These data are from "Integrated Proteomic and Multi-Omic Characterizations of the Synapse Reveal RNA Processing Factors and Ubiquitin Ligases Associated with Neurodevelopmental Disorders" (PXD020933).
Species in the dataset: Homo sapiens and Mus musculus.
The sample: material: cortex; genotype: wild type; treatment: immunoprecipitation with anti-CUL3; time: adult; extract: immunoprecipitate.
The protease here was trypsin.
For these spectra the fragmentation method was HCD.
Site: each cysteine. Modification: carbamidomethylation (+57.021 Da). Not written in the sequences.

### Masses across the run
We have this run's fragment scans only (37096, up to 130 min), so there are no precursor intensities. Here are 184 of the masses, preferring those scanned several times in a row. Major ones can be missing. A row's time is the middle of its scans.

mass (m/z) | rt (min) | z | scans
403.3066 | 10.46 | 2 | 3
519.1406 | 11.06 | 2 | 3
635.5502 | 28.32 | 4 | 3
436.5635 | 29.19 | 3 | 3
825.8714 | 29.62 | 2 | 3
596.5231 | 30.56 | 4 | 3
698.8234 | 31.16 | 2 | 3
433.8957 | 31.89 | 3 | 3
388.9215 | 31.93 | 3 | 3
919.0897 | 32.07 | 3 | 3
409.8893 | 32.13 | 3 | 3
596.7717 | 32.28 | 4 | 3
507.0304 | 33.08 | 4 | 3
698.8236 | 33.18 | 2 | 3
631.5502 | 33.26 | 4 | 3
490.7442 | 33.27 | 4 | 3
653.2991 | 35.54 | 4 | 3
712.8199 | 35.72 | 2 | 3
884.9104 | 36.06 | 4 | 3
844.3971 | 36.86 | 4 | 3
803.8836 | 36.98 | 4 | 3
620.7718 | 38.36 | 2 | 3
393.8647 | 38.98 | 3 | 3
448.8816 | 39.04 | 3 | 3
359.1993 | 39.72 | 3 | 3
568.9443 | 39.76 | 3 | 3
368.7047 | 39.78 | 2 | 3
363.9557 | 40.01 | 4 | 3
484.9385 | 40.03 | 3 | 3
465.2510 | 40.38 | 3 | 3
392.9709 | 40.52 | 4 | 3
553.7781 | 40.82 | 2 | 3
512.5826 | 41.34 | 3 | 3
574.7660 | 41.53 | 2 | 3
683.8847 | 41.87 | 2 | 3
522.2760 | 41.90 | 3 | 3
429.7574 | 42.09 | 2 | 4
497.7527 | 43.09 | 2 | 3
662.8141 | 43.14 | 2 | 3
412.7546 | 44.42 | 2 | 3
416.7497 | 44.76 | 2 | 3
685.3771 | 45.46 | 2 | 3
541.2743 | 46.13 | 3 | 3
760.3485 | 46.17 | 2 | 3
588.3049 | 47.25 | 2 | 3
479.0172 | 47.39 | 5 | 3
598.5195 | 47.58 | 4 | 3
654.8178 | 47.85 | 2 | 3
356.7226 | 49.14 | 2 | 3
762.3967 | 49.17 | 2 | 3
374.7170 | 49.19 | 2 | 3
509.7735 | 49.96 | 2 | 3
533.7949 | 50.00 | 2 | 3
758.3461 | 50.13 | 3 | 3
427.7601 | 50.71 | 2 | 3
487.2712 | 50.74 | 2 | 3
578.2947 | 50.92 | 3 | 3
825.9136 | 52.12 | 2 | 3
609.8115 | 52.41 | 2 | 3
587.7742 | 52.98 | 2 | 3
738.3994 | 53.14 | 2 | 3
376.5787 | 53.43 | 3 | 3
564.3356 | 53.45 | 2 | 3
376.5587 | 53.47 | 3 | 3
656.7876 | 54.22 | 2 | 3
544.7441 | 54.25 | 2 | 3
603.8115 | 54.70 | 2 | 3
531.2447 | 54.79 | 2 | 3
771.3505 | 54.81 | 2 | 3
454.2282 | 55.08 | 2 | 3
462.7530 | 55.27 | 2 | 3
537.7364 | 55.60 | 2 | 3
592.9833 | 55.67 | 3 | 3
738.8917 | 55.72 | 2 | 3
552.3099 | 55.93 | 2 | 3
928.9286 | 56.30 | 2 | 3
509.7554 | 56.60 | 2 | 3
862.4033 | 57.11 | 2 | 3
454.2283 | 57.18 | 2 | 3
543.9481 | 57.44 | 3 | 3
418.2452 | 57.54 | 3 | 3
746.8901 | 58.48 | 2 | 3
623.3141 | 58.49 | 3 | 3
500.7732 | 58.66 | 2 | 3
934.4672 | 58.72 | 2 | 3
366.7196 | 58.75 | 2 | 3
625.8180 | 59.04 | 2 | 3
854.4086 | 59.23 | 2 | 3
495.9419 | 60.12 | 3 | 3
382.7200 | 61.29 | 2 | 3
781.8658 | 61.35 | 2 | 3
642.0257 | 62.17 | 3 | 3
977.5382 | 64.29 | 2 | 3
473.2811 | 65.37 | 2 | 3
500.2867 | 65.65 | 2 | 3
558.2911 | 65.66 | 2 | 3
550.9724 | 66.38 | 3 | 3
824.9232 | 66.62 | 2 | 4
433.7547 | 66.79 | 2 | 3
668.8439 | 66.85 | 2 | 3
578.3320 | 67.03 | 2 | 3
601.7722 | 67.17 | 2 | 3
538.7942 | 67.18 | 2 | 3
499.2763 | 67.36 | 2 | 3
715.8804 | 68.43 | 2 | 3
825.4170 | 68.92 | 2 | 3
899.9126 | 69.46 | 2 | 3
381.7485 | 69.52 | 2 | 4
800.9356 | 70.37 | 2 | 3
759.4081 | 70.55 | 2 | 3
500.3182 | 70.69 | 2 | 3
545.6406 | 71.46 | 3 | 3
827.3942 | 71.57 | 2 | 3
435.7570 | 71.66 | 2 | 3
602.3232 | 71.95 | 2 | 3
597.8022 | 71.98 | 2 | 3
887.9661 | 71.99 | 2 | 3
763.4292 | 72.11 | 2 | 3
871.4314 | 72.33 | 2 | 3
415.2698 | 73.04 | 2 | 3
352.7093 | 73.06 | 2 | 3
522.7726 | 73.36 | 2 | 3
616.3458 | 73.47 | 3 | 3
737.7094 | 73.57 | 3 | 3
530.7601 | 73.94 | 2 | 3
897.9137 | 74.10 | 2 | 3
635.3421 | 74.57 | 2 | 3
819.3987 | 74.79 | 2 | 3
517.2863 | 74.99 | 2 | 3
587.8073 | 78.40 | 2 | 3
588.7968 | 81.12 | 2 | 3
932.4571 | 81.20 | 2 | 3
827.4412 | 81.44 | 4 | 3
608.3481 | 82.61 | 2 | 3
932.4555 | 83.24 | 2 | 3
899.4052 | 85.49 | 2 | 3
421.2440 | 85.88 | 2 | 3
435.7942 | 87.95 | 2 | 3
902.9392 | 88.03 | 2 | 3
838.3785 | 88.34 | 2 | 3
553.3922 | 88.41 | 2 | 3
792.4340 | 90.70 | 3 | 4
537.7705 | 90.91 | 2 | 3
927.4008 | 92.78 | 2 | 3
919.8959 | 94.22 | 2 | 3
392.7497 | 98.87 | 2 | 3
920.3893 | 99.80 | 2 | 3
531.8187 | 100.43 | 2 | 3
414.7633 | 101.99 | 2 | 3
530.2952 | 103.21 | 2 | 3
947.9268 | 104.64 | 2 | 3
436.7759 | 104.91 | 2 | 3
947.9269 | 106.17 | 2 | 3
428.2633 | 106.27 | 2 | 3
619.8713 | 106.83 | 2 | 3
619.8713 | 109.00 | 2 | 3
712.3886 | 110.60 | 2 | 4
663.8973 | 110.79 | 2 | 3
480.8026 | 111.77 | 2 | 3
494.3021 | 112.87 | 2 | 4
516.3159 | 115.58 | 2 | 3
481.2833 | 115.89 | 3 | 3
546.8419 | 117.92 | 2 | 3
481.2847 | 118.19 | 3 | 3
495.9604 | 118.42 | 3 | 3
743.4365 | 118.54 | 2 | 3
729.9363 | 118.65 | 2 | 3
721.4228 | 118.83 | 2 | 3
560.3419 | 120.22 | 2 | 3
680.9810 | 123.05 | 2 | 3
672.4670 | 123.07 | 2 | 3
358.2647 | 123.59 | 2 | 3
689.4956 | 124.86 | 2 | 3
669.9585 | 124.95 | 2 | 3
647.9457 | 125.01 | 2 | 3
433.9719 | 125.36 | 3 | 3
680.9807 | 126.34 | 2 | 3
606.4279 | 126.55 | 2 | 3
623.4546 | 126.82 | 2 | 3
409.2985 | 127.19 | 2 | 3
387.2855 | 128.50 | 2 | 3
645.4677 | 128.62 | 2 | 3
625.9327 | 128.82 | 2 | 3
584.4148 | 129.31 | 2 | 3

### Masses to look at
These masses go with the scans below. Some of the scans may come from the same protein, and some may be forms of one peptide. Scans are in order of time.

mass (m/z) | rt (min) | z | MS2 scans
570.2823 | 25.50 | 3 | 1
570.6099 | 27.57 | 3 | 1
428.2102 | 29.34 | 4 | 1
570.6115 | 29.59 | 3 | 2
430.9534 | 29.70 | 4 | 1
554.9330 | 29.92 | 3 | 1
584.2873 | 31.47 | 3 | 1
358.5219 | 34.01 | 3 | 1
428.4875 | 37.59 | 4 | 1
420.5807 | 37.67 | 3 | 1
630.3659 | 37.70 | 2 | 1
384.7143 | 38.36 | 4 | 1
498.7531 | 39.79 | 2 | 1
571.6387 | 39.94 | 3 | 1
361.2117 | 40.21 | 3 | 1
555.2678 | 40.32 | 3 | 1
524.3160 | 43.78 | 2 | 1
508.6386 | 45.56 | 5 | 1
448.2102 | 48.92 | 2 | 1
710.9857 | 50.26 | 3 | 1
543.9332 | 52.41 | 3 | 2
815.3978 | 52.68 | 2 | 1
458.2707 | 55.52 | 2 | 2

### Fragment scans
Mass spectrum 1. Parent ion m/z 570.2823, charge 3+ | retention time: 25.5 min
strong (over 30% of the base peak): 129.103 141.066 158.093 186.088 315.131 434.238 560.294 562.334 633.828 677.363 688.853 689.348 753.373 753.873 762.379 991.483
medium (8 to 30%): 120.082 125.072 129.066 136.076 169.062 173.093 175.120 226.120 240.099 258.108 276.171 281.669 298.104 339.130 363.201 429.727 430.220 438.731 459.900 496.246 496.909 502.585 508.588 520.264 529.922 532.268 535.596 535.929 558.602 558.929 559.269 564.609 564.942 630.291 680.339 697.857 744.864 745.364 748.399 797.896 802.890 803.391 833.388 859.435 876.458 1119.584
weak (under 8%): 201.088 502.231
Ion assignments: 175.120 is y1+ +R | 276.171 is y2+ +T | 363.201 is y3+ +S | 434.238 is y4+ +A | 562.334 is y5+ +K | 281.669 is y5++ | 677.363 is y6+ +D | 748.399 is y7+ +A | 876.458 is y8+ +Q | 438.731 is y8++ | 991.483 is y9+ +D | 496.246 is y9++ | 1119.584 is y10+ +K | 560.294 is y10++ | 633.828 is y11++ +F | 697.857 is y12++ +Q | 762.379 is y13++ +E | 508.588 is y13+++ | 797.896 is y14++ +A | 532.268 is y14+++ | 186.088 is b2+ +NA | 315.131 is b3+ +E | 833.388 is b7+ | 859.435 is y8-NH3+ | 429.727 is y8-H2O++ | 430.220 is y8-NH3++ | 688.853 is y12-H2O++ | 689.348 is y12-NH3++ | 753.373 is y13-H2O++ | 753.873 is y13-NH3++ | 169.062 is b2-NH3+ | 298.104 is b3-NH3+ | 158.093 is a2+ | 564.609 is prec-NH3+++ | 173.093 is internal AE-CO | 201.088 is internal AE | 240.099 is internal EQ-H2O | 258.108 is internal EQ | 120.082 is imm F | 564.942 is prec-NH3+++ iso1
Likeliest peptide: NAEQFKDQADKASTR
Estimated confidence: secure

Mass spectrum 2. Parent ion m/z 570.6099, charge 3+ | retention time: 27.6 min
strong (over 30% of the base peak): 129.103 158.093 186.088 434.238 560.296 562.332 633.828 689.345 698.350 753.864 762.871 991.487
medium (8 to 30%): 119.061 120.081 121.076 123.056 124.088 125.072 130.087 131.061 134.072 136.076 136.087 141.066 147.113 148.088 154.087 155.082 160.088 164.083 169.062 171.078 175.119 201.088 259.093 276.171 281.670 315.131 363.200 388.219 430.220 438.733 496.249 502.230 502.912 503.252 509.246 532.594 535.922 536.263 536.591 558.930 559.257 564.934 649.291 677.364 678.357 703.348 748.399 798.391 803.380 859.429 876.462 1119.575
Relative to scan 1, the neutral mass is about 0.98 Da heavier. The peaks in common include that scan's y7+, y8+, y8++, y9+, y9++, y10+, y10++ and y11++. Shifted by that mass, divided by the ion's charge: that scan's y12++ to 698.350, y13++ to 762.871, y14++ to 798.391, y14+++ to 532.594.
Ion assignments: 175.119 is y1+ +R | 276.171 is y2+ +T | 363.200 is y3+ +S | 434.238 is y4+ +A | 562.332 is y5+ +K | 281.670 is y5++ | 677.364 is y6+ +D | 748.399 is y7+ +A | 876.462 is y8+ +Q | 438.733 is y8++ | 991.487 is y9+ +D | 496.249 is y9++ | 1119.575 is y10+ +K | 560.296 is y10++ | 633.828 is y11++ +F | 698.350 is y12++ +Q[Deamidated] | 762.871 is y13++ +E | 798.391 is y14++ +A | 532.594 is y14+++ | 186.088 is b2+ +NA | 315.131 is b3+ +E | 859.429 is y8-NH3+ | 430.220 is y8-NH3++ | 689.345 is y12-H2O++ | 753.864 is y13-H2O++ | 169.062 is b2-NH3+ | 158.093 is a2+ | 564.934 is prec-NH3+++ | 201.088 is internal AE | 259.093 is internal EQ[Deamidated] | 388.219 is internal KAST | 120.081 is imm F
Likeliest peptide: NAEQ[Deamidated]FKDQADKASTR
Estimated confidence: secure

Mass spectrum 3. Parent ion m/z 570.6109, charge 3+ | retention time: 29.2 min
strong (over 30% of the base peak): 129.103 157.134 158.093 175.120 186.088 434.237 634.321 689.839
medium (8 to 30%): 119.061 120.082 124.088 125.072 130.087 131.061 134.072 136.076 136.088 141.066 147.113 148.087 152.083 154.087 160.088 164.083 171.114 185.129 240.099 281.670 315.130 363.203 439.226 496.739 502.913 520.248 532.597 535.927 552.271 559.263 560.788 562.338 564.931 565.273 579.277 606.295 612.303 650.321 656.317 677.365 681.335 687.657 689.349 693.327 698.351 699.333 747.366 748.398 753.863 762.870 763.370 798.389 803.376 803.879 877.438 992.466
The same precursor as scan 2, but 2 min later. A modification may sit on another residue here, which would move the fragments between the two sites. Shared peaks include scan 2's y5+, y5++, y6+, y7+, y12++, y13++, y14++ and y14+++.
Ion assignments: 175.120 is y1+ +R | 363.203 is y3+ +ST | 434.237 is y4+ +A | 562.338 is y5+ +K | 281.670 is y5++ | 677.365 is y6+ +D | 748.398 is y7+ +A | 877.438 is y8+ +Q[Deamidated] | 439.226 is y8++ | 992.466 is y9+ +D | 496.739 is y9++ | 560.788 is y10++ +K | 634.321 is y11++ +F | 698.351 is y12++ +Q | 762.870 is y13++ +E | 798.389 is y14++ +A | 532.597 is y14+++ | 186.088 is b2+ +NA | 315.130 is b3+ +E | 552.271 is y10-NH3++ | 689.349 is y12-H2O++ | 689.839 is y12-NH3++ | 753.863 is y13-H2O++ | 158.093 is a2+ | 564.931 is prec-NH3+++ | 120.082 is imm F | 763.370 is y13++ iso1
Likeliest peptide: NAEQFKDQ[Deamidated]ADKASTR
Estimated confidence: secure

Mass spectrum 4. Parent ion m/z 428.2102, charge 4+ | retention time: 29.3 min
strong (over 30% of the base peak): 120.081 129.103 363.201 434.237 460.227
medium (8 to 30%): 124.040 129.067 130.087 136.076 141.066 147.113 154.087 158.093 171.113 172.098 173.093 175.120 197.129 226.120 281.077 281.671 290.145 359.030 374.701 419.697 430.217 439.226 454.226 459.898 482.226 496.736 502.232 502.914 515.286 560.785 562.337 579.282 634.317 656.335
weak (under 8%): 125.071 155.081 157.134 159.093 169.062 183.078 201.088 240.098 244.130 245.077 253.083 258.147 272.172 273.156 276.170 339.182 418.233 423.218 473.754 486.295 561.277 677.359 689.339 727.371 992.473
Same neutral mass as scan 3, at another charge and at about the same time. The peaks in common include scan 3's y5+, y5++, y6+, y8++, y9+, y9++, y10++ and y11++.
Ion assignments: 175.120 is y1+ +R | 276.170 is y2+ +T | 363.201 is y3+ +S | 434.237 is y4+ +A | 562.337 is y5+ +K | 281.671 is y5++ | 677.359 is y6+ +D | 339.182 is y6++ | 374.701 is y7++ +A | 439.226 is y8++ +Q[Deamidated] | 992.473 is y9+ +D | 496.736 is y9++ | 560.785 is y10++ +K | 634.317 is y11++ +F | 423.218 is y11+++ | 273.156 is y5-NH3++ | 430.217 is y8-H2O++ | 689.339 is y12-H2O++ | 169.062 is b2-NH3+ | 158.093 is a2+ | 120.081 is imm F
Likeliest peptide: NAEQFKDQ[Deamidated]ADKASTR
Estimated confidence: secure

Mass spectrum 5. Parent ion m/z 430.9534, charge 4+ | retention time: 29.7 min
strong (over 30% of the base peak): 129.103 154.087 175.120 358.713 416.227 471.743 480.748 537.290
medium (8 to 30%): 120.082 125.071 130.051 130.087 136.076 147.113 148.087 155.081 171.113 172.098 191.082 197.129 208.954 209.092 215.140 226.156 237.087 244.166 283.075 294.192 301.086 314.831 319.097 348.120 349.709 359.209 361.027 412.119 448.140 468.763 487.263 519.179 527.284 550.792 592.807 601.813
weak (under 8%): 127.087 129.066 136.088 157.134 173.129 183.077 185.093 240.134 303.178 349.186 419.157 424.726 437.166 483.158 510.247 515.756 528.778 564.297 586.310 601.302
Ion assignments: 175.120 is y1+ +R | 303.178 is y2+ +Q | 294.192 is y4++ +RK | 358.713 is y5++ +E | 416.227 is y6++ +D | 480.748 is y7++ +E | 537.290 is y8++ +L | 601.813 is y9++ +E | 319.097 is b2+ +[Acetyl]-EM[Oxidation] | 448.140 is b3+ +E | 519.179 is b4+ +A | 349.709 is y5-H2O++ | 471.743 is y7-H2O++ | 528.778 is y8-NH3++ | 592.807 is y9-H2O++ | 301.086 is b2-H2O+
Likeliest peptide: [Acetyl]-EM[Oxidation]EAELEDERKQR
Estimated confidence: probable

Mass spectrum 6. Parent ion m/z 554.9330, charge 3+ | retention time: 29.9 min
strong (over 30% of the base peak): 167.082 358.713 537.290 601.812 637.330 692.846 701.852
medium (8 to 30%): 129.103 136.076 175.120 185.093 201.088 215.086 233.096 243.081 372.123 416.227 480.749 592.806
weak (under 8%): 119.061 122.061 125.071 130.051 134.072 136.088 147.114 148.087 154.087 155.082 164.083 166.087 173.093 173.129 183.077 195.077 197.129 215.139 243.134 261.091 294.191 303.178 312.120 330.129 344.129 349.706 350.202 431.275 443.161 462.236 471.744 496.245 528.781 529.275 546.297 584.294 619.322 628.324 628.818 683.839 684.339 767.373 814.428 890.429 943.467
Compared with scan 5, this peptide measures about 58.01 Da lighter. Recurring here: scan 5's y1+, y2+, y4++, y5++, y6++, y7++, y8++ and y9++. Shifted by that mass: that scan's b2+ to 261.091.
Ion assignments: 175.120 is y1+ +R | 303.178 is y2+ +Q | 431.275 is y3+ +K | 294.191 is y4++ +R | 358.713 is y5++ +E | 416.227 is y6++ +D | 480.749 is y7++ +E | 537.290 is y8++ +L | 601.812 is y9++ +E | 637.330 is y10++ +A | 701.852 is y11++ +E | 767.373 is y12++ +M | 261.091 is b2+ +EM | 349.706 is y5-H2O++ | 350.202 is y5-NH3++ | 943.467 is y7-NH3+ | 471.744 is y7-H2O++ | 528.781 is y8-NH3++ | 592.806 is y9-H2O++ | 628.324 is y10-H2O++ | 628.818 is y10-NH3++ | 692.846 is y11-H2O++ | 243.081 is b2-H2O+ | 372.123 is b3-H2O+ | 443.161 is b4-H2O+ | 233.096 is a2+ | 173.093 is internal EA-CO | 183.077 is internal EA-H2O | 201.088 is internal EA | 215.139 is internal EL-CO | 243.134 is internal EL | 312.120 is internal EAE-H2O | 330.129 is internal EAE | 529.275 is internal DERK
Likeliest peptide: EMEAELEDERKQR
Estimated confidence: secure

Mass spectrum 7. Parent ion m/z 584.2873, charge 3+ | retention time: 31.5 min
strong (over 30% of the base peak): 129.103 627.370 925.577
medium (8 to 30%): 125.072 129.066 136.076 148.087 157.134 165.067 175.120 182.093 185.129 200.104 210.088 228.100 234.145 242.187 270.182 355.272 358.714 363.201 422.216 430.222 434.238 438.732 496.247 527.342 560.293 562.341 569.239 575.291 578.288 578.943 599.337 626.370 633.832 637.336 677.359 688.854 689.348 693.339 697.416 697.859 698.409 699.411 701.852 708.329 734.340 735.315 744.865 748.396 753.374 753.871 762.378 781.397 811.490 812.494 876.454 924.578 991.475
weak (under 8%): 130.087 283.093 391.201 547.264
Against scan 1, the neutral mass is about 42.01 Da heavier. The peaks in common include scan 1's y8+, y8++, y9+, y9++, y10++, y11++, y12++ and y13++. Shifted by that mass: that scan's b2+ to 228.100.
Ion assignments: 175.120 is y1+ +R | 363.201 is y3+ +ST | 434.238 is y4+ +A | 562.341 is y5+ +K | 677.359 is y6+ +D | 748.396 is y7+ +A | 876.454 is y8+ +Q | 438.732 is y8++ | 991.475 is y9+ +D | 496.247 is y9++ | 560.293 is y10++ +K | 633.832 is y11++ +F | 697.859 is y12++ +Q | 762.378 is y13++ +E | 228.100 is b2+ +[Acetyl]-NA | 430.222 is y8-NH3++ | 688.854 is y12-H2O++ | 689.348 is y12-NH3++ | 753.374 is y13-H2O++ | 753.871 is y13-NH3++ | 210.088 is b2-H2O+ | 129.066 is a1+ | 200.104 is a2+ | 578.288 is prec-H2O+++ | 391.201 is internal FKD
Likeliest peptide: [Acetyl]-NAEQFKDQADKASTR
Estimated confidence: probable

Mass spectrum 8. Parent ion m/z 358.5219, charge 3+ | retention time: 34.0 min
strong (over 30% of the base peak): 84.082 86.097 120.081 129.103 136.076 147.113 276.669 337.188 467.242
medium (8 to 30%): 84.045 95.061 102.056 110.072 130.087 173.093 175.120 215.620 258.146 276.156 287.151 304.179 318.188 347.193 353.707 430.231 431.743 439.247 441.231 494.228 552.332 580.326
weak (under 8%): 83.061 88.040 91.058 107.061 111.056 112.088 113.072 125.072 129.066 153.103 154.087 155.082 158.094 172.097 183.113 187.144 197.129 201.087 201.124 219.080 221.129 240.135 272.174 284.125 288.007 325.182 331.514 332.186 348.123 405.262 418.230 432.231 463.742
Ion assignments: 147.113 is y1+ +K | 276.156 is y2+ +E | 347.193 is y3+ +A | 494.228 is y4+ +M[Oxidation] | 463.742 is y7++ +RYL | 304.179 is b2+ +FR | 467.242 is b3+ +Y | 580.326 is b4+ +L | 129.103 is y1-H2O+ | 130.087 is y1-NH3+ | 258.146 is y2-H2O+ | 430.231 is y4-CH4SO+ | 431.743 is y7-CH4SO++ | 287.151 is b2-NH3+ | 439.247 is a3+ | 552.332 is a4+ | 337.188 is prec-CH4SO+++ | 173.093 is internal AE-CO | 201.087 is internal AE | 219.080 is internal M[Oxidation]A | 348.123 is internal M[Oxidation]AE | 84.045 is imm E-H2O | 84.082 is imm K-NH3 | 86.097 is imm L/I | 102.056 is imm E | 112.088 is imm R-NH3 | 120.081 is imm F | 136.076 is imm Y
Likeliest peptide: FRYLM[Oxidation]AEK
Estimated confidence: secure

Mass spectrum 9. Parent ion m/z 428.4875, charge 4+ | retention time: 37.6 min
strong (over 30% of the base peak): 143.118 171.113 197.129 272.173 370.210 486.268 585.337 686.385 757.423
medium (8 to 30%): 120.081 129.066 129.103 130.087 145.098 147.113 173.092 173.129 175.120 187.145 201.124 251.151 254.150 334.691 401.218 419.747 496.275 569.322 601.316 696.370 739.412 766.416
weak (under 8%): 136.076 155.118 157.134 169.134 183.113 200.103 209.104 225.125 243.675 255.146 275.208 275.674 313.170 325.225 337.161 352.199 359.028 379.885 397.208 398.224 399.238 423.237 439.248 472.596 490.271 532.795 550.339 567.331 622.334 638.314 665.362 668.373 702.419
Ion assignments: 147.113 is y1+ +K | 275.208 is y2+ +K | 550.339 is y4+ +M[Oxidation]K | 275.674 is y4++ | 665.362 is y5+ +D | 766.416 is y6+ +T | 532.795 is y9++ +AQV | 401.218 is y10+++ +H | 472.596 is y12+++ +TL | 496.275 is y13+++ +A | 225.125 is b2+ +[Gln->pyro-Glu]-QI | 397.208 is b4+ +AT | 129.103 is y1-H2O+ | 130.087 is y1-NH3+ | 243.675 is y4-CH4SO++ | 702.419 is y6-CH4SO+ | 197.129 is a2+
Likeliest peptide: [Gln->pyro-Glu]-QIATLHAQVTDM[Oxidation]KKK
Estimated confidence: secure

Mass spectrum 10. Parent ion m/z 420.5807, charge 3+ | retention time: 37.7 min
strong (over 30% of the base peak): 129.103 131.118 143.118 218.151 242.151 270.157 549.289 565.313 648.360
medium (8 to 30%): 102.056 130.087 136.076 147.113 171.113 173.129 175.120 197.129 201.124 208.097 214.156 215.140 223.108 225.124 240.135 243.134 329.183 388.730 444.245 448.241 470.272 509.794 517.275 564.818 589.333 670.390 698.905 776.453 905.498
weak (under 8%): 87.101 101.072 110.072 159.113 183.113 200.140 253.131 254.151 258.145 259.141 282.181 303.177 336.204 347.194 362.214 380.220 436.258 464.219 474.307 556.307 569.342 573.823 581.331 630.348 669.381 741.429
Ion assignments: 147.113 is y1+ +K | 218.151 is y2+ +A | 347.194 is y3+ +E | 448.241 is y4+ +T | 549.289 is y5+ +T | 648.360 is y6+ +V | 776.453 is y7+ +K | 388.730 is y7++ | 905.498 is y8+ +E | 509.794 is y9++ +L | 573.823 is y10++ +Q | 242.151 is b2+ +LQ | 129.103 is y1-H2O+ | 130.087 is y1-NH3+ | 200.140 is y2-H2O+ | 201.124 is y2-NH3+ | 329.183 is y3-H2O+ | 630.348 is y6-H2O+ | 380.220 is y7-NH3++ | 444.245 is y8-H2O++ | 564.818 is y10-H2O++ | 565.313 is y10-NH3++ | 225.124 is b2-NH3+ | 214.156 is a2+ | 215.140 is internal LE-CO | 240.135 is internal EK-H2O | 243.134 is internal LE | 258.145 is internal EK | 101.072 is imm Q | 102.056 is imm E
Likeliest peptide: LQLEKVTTEAK
Estimated confidence: secure

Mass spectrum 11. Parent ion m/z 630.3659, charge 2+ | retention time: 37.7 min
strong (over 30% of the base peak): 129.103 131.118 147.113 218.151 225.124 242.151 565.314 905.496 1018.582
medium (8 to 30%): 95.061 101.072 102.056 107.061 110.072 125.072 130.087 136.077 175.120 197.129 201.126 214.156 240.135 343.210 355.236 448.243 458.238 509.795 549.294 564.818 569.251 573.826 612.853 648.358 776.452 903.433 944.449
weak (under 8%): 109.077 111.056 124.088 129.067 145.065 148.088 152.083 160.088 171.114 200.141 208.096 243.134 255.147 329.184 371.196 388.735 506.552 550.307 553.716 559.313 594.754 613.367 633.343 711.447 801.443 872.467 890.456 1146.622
The same neutral mass as scan 10, at another charge and at about the same time. The peaks in common include that scan's y4+, y5+, y6+, y7+, y7++, y8+, y9++ and y10++.
Ion assignments: 147.113 is y1+ +K | 218.151 is y2+ +A | 448.243 is y4+ +TE | 549.294 is y5+ +T | 648.358 is y6+ +V | 776.452 is y7+ +K | 388.735 is y7++ | 905.496 is y8+ +E | 1018.582 is y9+ +L | 509.795 is y9++ | 573.826 is y10++ +Q | 242.151 is b2+ +LQ | 355.236 is b3+ +L | 711.447 is b6+ +EKV | 129.103 is y1-H2O+ | 130.087 is y1-NH3+ | 200.141 is y2-H2O+ | 201.126 is y2-NH3+ | 329.184 is y3-H2O+ | 564.818 is y10-H2O++ | 565.314 is y10-NH3++ | 225.124 is b2-NH3+ | 214.156 is a2+ | 243.134 is internal LE | 371.196 is internal QLE | 101.072 is imm Q | 102.056 is imm E
Likeliest peptide: LQLEKVTTEAK
Estimated confidence: secure

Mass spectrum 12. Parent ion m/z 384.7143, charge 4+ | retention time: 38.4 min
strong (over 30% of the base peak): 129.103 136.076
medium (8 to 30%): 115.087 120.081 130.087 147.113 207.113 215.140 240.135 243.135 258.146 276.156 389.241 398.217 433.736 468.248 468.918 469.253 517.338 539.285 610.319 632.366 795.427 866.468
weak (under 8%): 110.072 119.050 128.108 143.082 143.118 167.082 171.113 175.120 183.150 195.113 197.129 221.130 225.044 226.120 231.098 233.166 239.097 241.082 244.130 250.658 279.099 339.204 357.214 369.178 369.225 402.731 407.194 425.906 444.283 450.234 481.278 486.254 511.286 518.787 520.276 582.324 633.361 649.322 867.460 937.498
Ion assignments: 147.113 is y1+ +K | 276.156 is y2+ +E | 389.241 is y3+ +L | 517.338 is y4+ +K | 632.366 is y5+ +D | 795.427 is y6+ +Y | 398.217 is y6++ | 866.468 is y7+ +A | 433.736 is y7++ | 937.498 is y8+ +A | 469.253 is y8++ | 518.787 is y9++ +V | 243.135 is b2+ +LE | 129.103 is y1-H2O+ | 130.087 is y1-NH3+ | 258.146 is y2-H2O+ | 250.658 is y4-NH3++ | 215.140 is a2+ | 115.087 is internal AA-CO | 143.082 is internal AA | 143.118 is internal VA-CO | 171.113 is internal VA | 244.130 is internal DK | 279.099 is internal YD | 339.204 is internal EKV-H2O | 357.214 is internal EKV | 407.194 is internal YDK | 486.254 is internal EEKV | 520.276 is internal YDKL | 136.076 is imm Y
Likeliest peptide: LEEKVAAYDKLEK
Estimated confidence: secure

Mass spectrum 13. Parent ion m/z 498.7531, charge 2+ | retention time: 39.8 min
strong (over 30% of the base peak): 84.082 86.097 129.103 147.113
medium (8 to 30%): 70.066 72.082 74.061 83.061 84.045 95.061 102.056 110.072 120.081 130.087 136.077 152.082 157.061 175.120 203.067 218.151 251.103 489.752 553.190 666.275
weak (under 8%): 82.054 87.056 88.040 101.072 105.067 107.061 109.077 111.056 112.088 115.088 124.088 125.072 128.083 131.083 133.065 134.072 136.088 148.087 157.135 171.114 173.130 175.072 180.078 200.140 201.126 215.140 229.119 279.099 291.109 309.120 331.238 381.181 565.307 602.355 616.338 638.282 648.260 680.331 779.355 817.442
Ion assignments: 147.113 is y1+ +K | 218.151 is y2+ +A | 331.238 is y3+ +L | 180.078 is b1+ +[Acetyl]-H | 309.120 is b2+ +E | 553.190 is b4+ +DE | 666.275 is b5+ +L | 779.355 is b6+ +L | 129.103 is y1-H2O+ | 130.087 is y1-NH3+ | 200.140 is y2-H2O+ | 201.126 is y2-NH3+ | 291.109 is b2-H2O+ | 648.260 is b5-H2O+ | 381.181 is b6-H2O++ | 152.082 is a1+ | 638.282 is a5+ | 489.752 is prec-H2O++ | 84.045 is imm E-H2O | 84.082 is imm K-NH3 | 86.097 is imm L/I | 88.040 is imm D | 102.056 is imm E | 110.072 is imm H
Likeliest peptide: [Acetyl]-HEDELLAK
Estimated confidence: probable

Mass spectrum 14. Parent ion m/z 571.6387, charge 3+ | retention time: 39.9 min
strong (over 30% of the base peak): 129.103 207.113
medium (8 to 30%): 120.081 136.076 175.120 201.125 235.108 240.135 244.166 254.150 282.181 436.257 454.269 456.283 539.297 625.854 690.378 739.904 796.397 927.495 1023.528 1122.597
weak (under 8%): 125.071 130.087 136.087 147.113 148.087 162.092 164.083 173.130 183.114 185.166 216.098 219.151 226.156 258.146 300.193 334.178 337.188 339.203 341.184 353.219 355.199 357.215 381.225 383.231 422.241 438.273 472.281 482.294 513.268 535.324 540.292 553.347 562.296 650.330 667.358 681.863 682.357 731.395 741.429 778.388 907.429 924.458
Ion assignments: 147.113 is y1+ +K | 244.166 is y2+ +P | 381.225 is y3+ +H | 539.297 is y5+ +GT | 667.358 is y6+ +Q | 796.397 is y7+ +E | 924.458 is y8+ +Q | 1023.528 is y9+ +V | 1122.597 is y10+ +V | 625.854 is y11++ +K | 739.904 is y13++ +VE | 235.108 is b2+ +SF | 334.178 is b3+ +V | 690.378 is b6+ +EKV | 129.103 is y1-H2O+ | 130.087 is y1-NH3+ | 226.156 is y2-H2O+ | 650.330 is y6-NH3+ | 778.388 is y7-H2O+ | 907.429 is y8-NH3+ | 681.863 is y12-NH3++ | 731.395 is y13-NH3++ | 337.188 is b6-NH3++ | 207.113 is a2+ | 240.135 is internal EK-H2O | 258.146 is internal EK | 339.203 is internal VEK-H2O | 357.215 is internal VEK | 456.283 is internal VEKV | 120.081 is imm F
Likeliest peptide: SFVEKVVQEQGTHPK
Estimated confidence: secure

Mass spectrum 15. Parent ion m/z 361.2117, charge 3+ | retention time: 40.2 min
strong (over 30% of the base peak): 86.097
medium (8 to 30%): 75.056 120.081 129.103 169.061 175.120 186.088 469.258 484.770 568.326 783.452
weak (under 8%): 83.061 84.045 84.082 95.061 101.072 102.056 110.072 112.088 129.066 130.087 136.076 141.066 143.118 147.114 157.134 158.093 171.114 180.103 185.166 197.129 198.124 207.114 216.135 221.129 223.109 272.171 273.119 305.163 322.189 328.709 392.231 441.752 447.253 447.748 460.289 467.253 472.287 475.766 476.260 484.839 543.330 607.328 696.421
Ion assignments: 175.120 is y1+ +R | 322.189 is y2+ +F | 469.258 is y3+ +F | 568.326 is y4+ +V | 696.421 is y5+ +K | 783.452 is y6+ +S | 392.231 is y6++ | 484.770 is y8++ +GQ | 171.114 is b2+ +IG | 158.093 is y1-NH3+ | 305.163 is y2-NH3+ | 447.253 is y7-H2O++ | 447.748 is y7-NH3++ | 475.766 is y8-H2O++ | 476.260 is y8-NH3++ | 143.118 is a2+ | 186.088 is internal GQ | 198.124 is internal SK-H2O | 216.135 is internal SK | 273.119 is internal GQS | 84.045 is imm Q-NH3 | 84.082 is imm K-NH3 | 86.097 is imm L/I | 101.072 is imm Q | 112.088 is imm R-NH3 | 120.081 is imm F
Likeliest peptide: IGQSKVFFR
Estimated confidence: secure

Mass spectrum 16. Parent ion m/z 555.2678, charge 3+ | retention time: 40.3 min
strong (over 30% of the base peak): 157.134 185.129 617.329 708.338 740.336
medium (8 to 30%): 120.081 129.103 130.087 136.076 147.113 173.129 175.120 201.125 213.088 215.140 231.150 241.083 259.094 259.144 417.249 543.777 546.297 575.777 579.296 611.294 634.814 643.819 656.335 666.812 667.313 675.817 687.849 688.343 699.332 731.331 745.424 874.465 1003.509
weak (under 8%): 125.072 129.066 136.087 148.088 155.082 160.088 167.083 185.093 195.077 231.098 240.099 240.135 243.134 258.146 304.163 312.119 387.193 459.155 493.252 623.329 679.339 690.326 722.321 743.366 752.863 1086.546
Ion assignments: 175.120 is y1+ +R | 304.163 is y2+ +E | 417.249 is y3+ +L | 546.297 is y4+ +E | 617.329 is y5+ +A | 745.424 is y6+ +K | 874.465 is y7+ +Q[Deamidated] | 1003.509 is y8+ +E | 575.777 is y9++ +M[Oxidation] | 611.294 is y10++ +A | 675.817 is y11++ +E | 740.336 is y12++ +E | 185.129 is b2+ +AL | 493.252 is y8-H2O++ | 1086.546 is y9-CH4SO+ | 543.777 is y9-CH4SO++ | 579.296 is y10-CH4SO++ | 643.819 is y11-CH4SO++ | 666.812 is y11-H2O++ | 708.338 is y12-CH4SO++ | 731.331 is y12-H2O++ | 157.134 is a2+ | 215.140 is internal LE-CO | 231.098 is internal EE-CO | 241.083 is internal EE-H2O | 243.134 is internal LE | 258.146 is internal Q[Deamidated]K | 259.094 is internal EE | 667.313 is y11-H2O++ iso1
Likeliest peptide: ALEEAM[Oxidation]EQ[Deamidated]KAELER
Estimated confidence: secure

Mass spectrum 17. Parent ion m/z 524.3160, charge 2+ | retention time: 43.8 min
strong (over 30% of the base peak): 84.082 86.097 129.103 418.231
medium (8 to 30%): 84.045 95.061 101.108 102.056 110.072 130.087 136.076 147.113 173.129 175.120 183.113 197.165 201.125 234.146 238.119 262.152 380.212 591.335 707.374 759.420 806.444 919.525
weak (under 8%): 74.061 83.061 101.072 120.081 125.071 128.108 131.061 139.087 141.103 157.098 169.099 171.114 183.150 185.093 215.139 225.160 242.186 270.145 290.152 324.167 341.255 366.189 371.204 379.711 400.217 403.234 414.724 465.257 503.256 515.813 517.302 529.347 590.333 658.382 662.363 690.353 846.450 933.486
Ion assignments: 147.113 is y1+ +K | 234.146 is y2+ +S | 418.231 is y4+ +PS | 517.302 is y5+ +V | 707.374 is y6+ +W[Trp->Kynurenin] | 806.444 is y7+ +V | 919.525 is y8+ +L | 242.186 is b2+ +KL | 341.255 is b3+ +V | 129.103 is y1-H2O+ | 130.087 is y1-NH3+ | 400.217 is y4-H2O+ | 690.353 is y6-NH3+ | 225.160 is b2-NH3+ | 101.108 is a1+ | 403.234 is internal LVW[Trp->Kynurenin] | 84.082 is imm K-NH3 | 86.097 is imm L/I
Likeliest peptide: KLVW[Trp->Kynurenin]VPSSK
Estimated confidence: probable

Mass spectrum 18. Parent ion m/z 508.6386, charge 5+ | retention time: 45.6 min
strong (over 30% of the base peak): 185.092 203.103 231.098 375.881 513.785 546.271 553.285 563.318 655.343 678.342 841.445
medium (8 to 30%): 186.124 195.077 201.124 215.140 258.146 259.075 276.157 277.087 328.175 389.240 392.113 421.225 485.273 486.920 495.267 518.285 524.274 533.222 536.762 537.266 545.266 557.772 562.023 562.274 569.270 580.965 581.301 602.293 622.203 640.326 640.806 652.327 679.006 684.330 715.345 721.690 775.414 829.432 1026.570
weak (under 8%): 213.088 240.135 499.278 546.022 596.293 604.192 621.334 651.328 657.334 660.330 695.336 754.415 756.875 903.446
Ion assignments: 276.157 is y2+ +EK | 389.240 is y3+ +L | 518.285 is y4+ +E | 655.343 is y5+ +H | 328.175 is y5++ | 754.415 is y6+ +V | 841.445 is y7+ +S | 421.225 is y7++ | 485.273 is y8++ +K | 1026.570 is y9+ +G | 513.785 is y9++ | 563.318 is y10++ +V | 375.881 is y10+++ | 678.342 is y12++ +DD | 495.267 is y13+++ +K | 524.274 is y14+++ +S | 829.432 is y15++ +S | 553.285 is y15+++ | 602.293 is y16+++ +M[Oxidation] | 231.098 is b2+ +TE | 622.203 is b5+ +M[Oxidation]ED | 258.146 is y2-H2O+ | 213.088 is b2-H2O+ | 604.192 is b5-H2O+ | 203.103 is a2+ | 186.124 is internal GK | 259.075 is internal EM[Oxidation]-H2O | 277.087 is internal EM[Oxidation] | 392.113 is internal M[Oxidation]ED
Likeliest peptide: TEM[Oxidation]EDLM[Oxidation]SSKDDVGKSVHELEK
Estimated confidence: secure

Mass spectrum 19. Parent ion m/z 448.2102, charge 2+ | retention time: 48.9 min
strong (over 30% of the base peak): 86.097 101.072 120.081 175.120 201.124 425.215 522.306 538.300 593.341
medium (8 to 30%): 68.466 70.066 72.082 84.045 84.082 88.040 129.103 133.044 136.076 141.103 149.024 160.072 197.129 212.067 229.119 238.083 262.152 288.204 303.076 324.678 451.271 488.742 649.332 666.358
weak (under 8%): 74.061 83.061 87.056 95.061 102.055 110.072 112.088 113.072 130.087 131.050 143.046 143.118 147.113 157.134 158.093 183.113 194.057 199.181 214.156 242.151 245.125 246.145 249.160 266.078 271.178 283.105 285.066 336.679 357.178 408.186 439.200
Ion assignments: 175.120 is y1+ +R | 288.204 is y2+ +L | 451.271 is y3+ +Y | 522.306 is y4+ +A | 593.341 is y5+ +A | 143.046 is b1+ +[Formyl]-N | 303.076 is b2+ +C | 158.093 is y1-NH3+ | 271.178 is y2-NH3+ | 285.066 is b2-H2O+ | 439.200 is prec-H2O++ | 86.097 is imm L/I | 87.056 is imm N | 112.088 is imm R-NH3 | 133.044 is imm C(cam) | 136.076 is imm Y
Likeliest peptide: [Formyl]-NCAAYLR
Estimated confidence: probable

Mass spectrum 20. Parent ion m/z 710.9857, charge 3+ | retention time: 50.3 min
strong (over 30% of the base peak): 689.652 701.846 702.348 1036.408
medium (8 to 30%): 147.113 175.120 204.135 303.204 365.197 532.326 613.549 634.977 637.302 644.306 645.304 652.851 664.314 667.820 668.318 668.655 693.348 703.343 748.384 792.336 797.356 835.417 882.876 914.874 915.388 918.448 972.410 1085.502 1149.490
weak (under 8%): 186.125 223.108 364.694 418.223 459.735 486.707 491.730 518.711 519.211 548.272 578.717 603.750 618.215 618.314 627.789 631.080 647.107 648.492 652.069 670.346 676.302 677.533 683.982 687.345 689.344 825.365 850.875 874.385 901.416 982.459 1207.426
Ion assignments: 147.113 is y1+ +K | 204.135 is y2+ +G | 303.204 is y3+ +V | 748.384 is y7+ | 835.417 is y8+ +S | 982.459 is y9+ +M[Oxidation] | 491.730 is y9++ | 548.272 is y10++ +L | 645.304 is b5+ | 792.336 is b6+ +M[Oxidation] | 1036.408 is b8+ +ED | 518.711 is b8++ | 1149.490 is b9+ +L | 914.874 is b15++ | 186.125 is y2-H2O+ | 459.735 is y9-CH4SO++ | 972.410 is b8-CH4SO+ | 689.652 is prec-CH4SO+++ | 519.211 is b8++ iso1
Likeliest peptide: [Gln->pyro-Glu]-QFRTEM[Oxidation]EDLM[Oxidation]SSKDDVGK
Estimated confidence: secure

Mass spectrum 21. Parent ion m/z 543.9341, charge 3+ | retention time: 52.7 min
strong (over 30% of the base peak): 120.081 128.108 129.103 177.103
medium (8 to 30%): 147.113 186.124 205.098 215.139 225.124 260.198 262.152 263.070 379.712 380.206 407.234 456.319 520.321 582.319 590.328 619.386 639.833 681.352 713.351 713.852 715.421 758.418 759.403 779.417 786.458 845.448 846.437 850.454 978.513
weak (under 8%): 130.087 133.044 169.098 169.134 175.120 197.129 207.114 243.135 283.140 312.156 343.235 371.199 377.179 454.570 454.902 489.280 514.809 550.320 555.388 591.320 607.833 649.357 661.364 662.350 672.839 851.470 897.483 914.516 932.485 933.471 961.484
Ion assignments: 147.113 is y1+ +K | 260.198 is y2+ +I | 407.234 is y3+ +M[Oxidation] | 520.321 is y4+ +L | 619.386 is y5+ +V | 779.417 is y6+ +C | 850.454 is y7+ +A | 978.513 is y8+ +Q | 582.319 is y10++ +GK | 639.833 is y11++ +D | 713.351 is y12++ +M[Oxidation] | 205.098 is b2+ +GF | 129.103 is y1-H2O+ | 130.087 is y1-NH3+ | 343.235 is y3-CH4SO+ | 456.319 is y4-CH4SO+ | 555.388 is y5-CH4SO+ | 715.421 is y6-CH4SO+ | 786.458 is y7-CH4SO+ | 914.516 is y8-CH4SO+ | 961.484 is y8-NH3+ | 550.320 is y10-CH4SO++ | 607.833 is y11-CH4SO++ | 681.352 is y12-CH4SO++ | 177.103 is a2+ | 186.124 is internal GK | 263.070 is internal M[Oxidation]D | 120.081 is imm F | 133.044 is imm C(cam) | 713.852 is y12++ iso1
Likeliest peptide: GFM[Oxidation]DGKQACVLM[Oxidation]IK
Estimated confidence: secure

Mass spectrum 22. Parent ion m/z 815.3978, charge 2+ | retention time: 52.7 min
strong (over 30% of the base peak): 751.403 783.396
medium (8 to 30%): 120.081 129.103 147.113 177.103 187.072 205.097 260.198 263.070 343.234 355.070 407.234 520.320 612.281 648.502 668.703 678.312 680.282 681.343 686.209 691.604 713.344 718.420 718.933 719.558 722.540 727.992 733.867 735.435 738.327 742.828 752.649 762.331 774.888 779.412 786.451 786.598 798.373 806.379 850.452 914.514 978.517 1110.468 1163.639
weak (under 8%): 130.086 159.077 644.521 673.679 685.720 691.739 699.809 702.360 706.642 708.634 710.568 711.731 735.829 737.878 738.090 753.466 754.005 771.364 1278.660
The same neutral mass as scan 21, in a different charge state and at about the same time. Shared peaks include scan 21's y1+, y2+, y3+, y4+, y6+, y7+, y8+ and y12++.
Ion assignments: 147.113 is y1+ +K | 260.198 is y2+ +I | 407.234 is y3+ +M[Oxidation] | 520.320 is y4+ +L | 779.412 is y6+ +CV | 850.452 is y7+ +A | 978.517 is y8+ +Q | 1163.639 is y10+ +GK | 1278.660 is y11+ +D | 713.344 is y12++ +M[Oxidation] | 205.097 is b2+ +GF | 1110.468 is b10+ | 612.281 is b11++ +L | 129.103 is y1-H2O+ | 130.086 is y1-NH3+ | 343.234 is y3-CH4SO+ | 914.514 is y8-CH4SO+ | 762.331 is b7-H2O+ | 177.103 is a2+ | 783.396 is prec-CH4SO++ | 806.379 is prec-H2O++ | 120.081 is imm F
Likeliest peptide: GFM[Oxidation]DGKQACVLM[Oxidation]IK
Estimated confidence: secure

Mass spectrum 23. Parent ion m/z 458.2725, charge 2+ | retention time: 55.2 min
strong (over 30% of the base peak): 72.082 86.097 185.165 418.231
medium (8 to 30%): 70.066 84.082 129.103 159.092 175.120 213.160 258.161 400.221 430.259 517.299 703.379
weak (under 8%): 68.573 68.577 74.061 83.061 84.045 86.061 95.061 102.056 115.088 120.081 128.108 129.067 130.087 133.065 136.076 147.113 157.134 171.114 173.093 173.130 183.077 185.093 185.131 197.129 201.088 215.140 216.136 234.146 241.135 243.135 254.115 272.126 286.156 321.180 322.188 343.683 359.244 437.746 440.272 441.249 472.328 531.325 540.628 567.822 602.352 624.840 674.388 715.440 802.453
Relative to scan 17, this peptide measures about 132.09 Da lighter. The peaks in common include scan 17's y1+, y2+, y4+ and y5+.
Ion assignments: 147.113 is y1+ +K | 234.146 is y2+ +S | 321.180 is y3+ +S | 418.231 is y4+ +P | 517.299 is y5+ +V | 703.379 is y6+ +W | 802.453 is y7+ +V | 213.160 is b2+ +LV | 129.103 is y1-H2O+ | 130.087 is y1-NH3+ | 216.136 is y2-H2O+ | 400.221 is y4-H2O+ | 343.683 is y6-NH3++ | 185.165 is a2+ | 185.093 is internal PS | 197.129 is internal VP | 254.115 is internal PSS-H2O | 258.161 is internal VW-CO | 272.126 is internal PSS | 286.156 is internal VW | 70.066 is imm P | 72.082 is imm V | 84.082 is imm K-NH3 | 86.097 is imm L/I | 159.092 is imm W
Likeliest peptide: LVWVPSSK
Estimated confidence: secure

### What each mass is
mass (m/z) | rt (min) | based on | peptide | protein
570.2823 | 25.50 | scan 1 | NAEQFKDQADKASTR | Myh9
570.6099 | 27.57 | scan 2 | NAEQ[Deamidated]FKDQADKASTR | Myh9
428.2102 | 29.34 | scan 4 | NAEQFKDQ[Deamidated]ADKASTR | Myh9
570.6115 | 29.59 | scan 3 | NAEQFKDQ[Deamidated]ADKASTR | Myh9
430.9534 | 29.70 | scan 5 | [Acetyl]-EM[Oxidation]EAELEDERKQR | Myh9
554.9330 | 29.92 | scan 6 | EMEAELEDERKQR | Myh9
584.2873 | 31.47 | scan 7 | [Acetyl]-NAEQFKDQADKASTR | Myh9
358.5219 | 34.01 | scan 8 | FRYLM[Oxidation]AEK | Ldhb
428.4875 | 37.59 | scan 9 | [Gln->pyro-Glu]-QIATLHAQVTDM[Oxidation]KKK | Myh9
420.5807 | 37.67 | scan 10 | LQLEKVTTEAK | Myh9 (or a close relative)
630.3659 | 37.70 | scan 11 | LQLEKVTTEAK | Myh9 (or a close relative)
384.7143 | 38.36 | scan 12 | LEEKVAAYDKLEK | Myh9
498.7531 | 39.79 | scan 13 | [Acetyl]-HEDELLAK | Myh9
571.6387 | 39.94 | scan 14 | SFVEKVVQEQGTHPK | Myh9
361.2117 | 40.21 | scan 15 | IGQSKVFFR | Myh9
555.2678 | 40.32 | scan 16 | ALEEAM[Oxidation]EQ[Deamidated]KAELER | Myh9
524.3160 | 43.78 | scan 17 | KLVW[Trp->Kynurenin]VPSSK | Myh9
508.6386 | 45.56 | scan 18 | TEM[Oxidation]EDLM[Oxidation]SSKDDVGKSVHELEK | Myh9
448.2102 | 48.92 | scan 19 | [Formyl]-NCAAYLR | Myh9
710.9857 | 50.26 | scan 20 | [Gln->pyro-Glu]-QFRTEM[Oxidation]EDLM[Oxidation]SSKDDVGK | Myh9
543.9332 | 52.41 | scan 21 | GFM[Oxidation]DGKQACVLM[Oxidation]IK | Myh9
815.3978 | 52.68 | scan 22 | GFM[Oxidation]DGKQACVLM[Oxidation]IK | Myh9
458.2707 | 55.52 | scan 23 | LVWVPSSK | Myh9

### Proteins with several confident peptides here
- Scans 1, 2, 3, 4, 5, 6, 7, 9, 10, 11, 12, 13, 14, 15, 16, 17, 18, 19, 20, 21, 22 and 23: 15 peptides of Myosin-9 (Myh9, Q8VDD5). These scans cover residues 30-38, 541-555, 732-745, 756-764, 815-821, 843-850, 962-972, 1358-1372, 1401-1413, 1484-1497, 1501-1525, 1593-1605 and 1857-1871 of its 1960 residues. 1 of the peptides could also come from a close relative.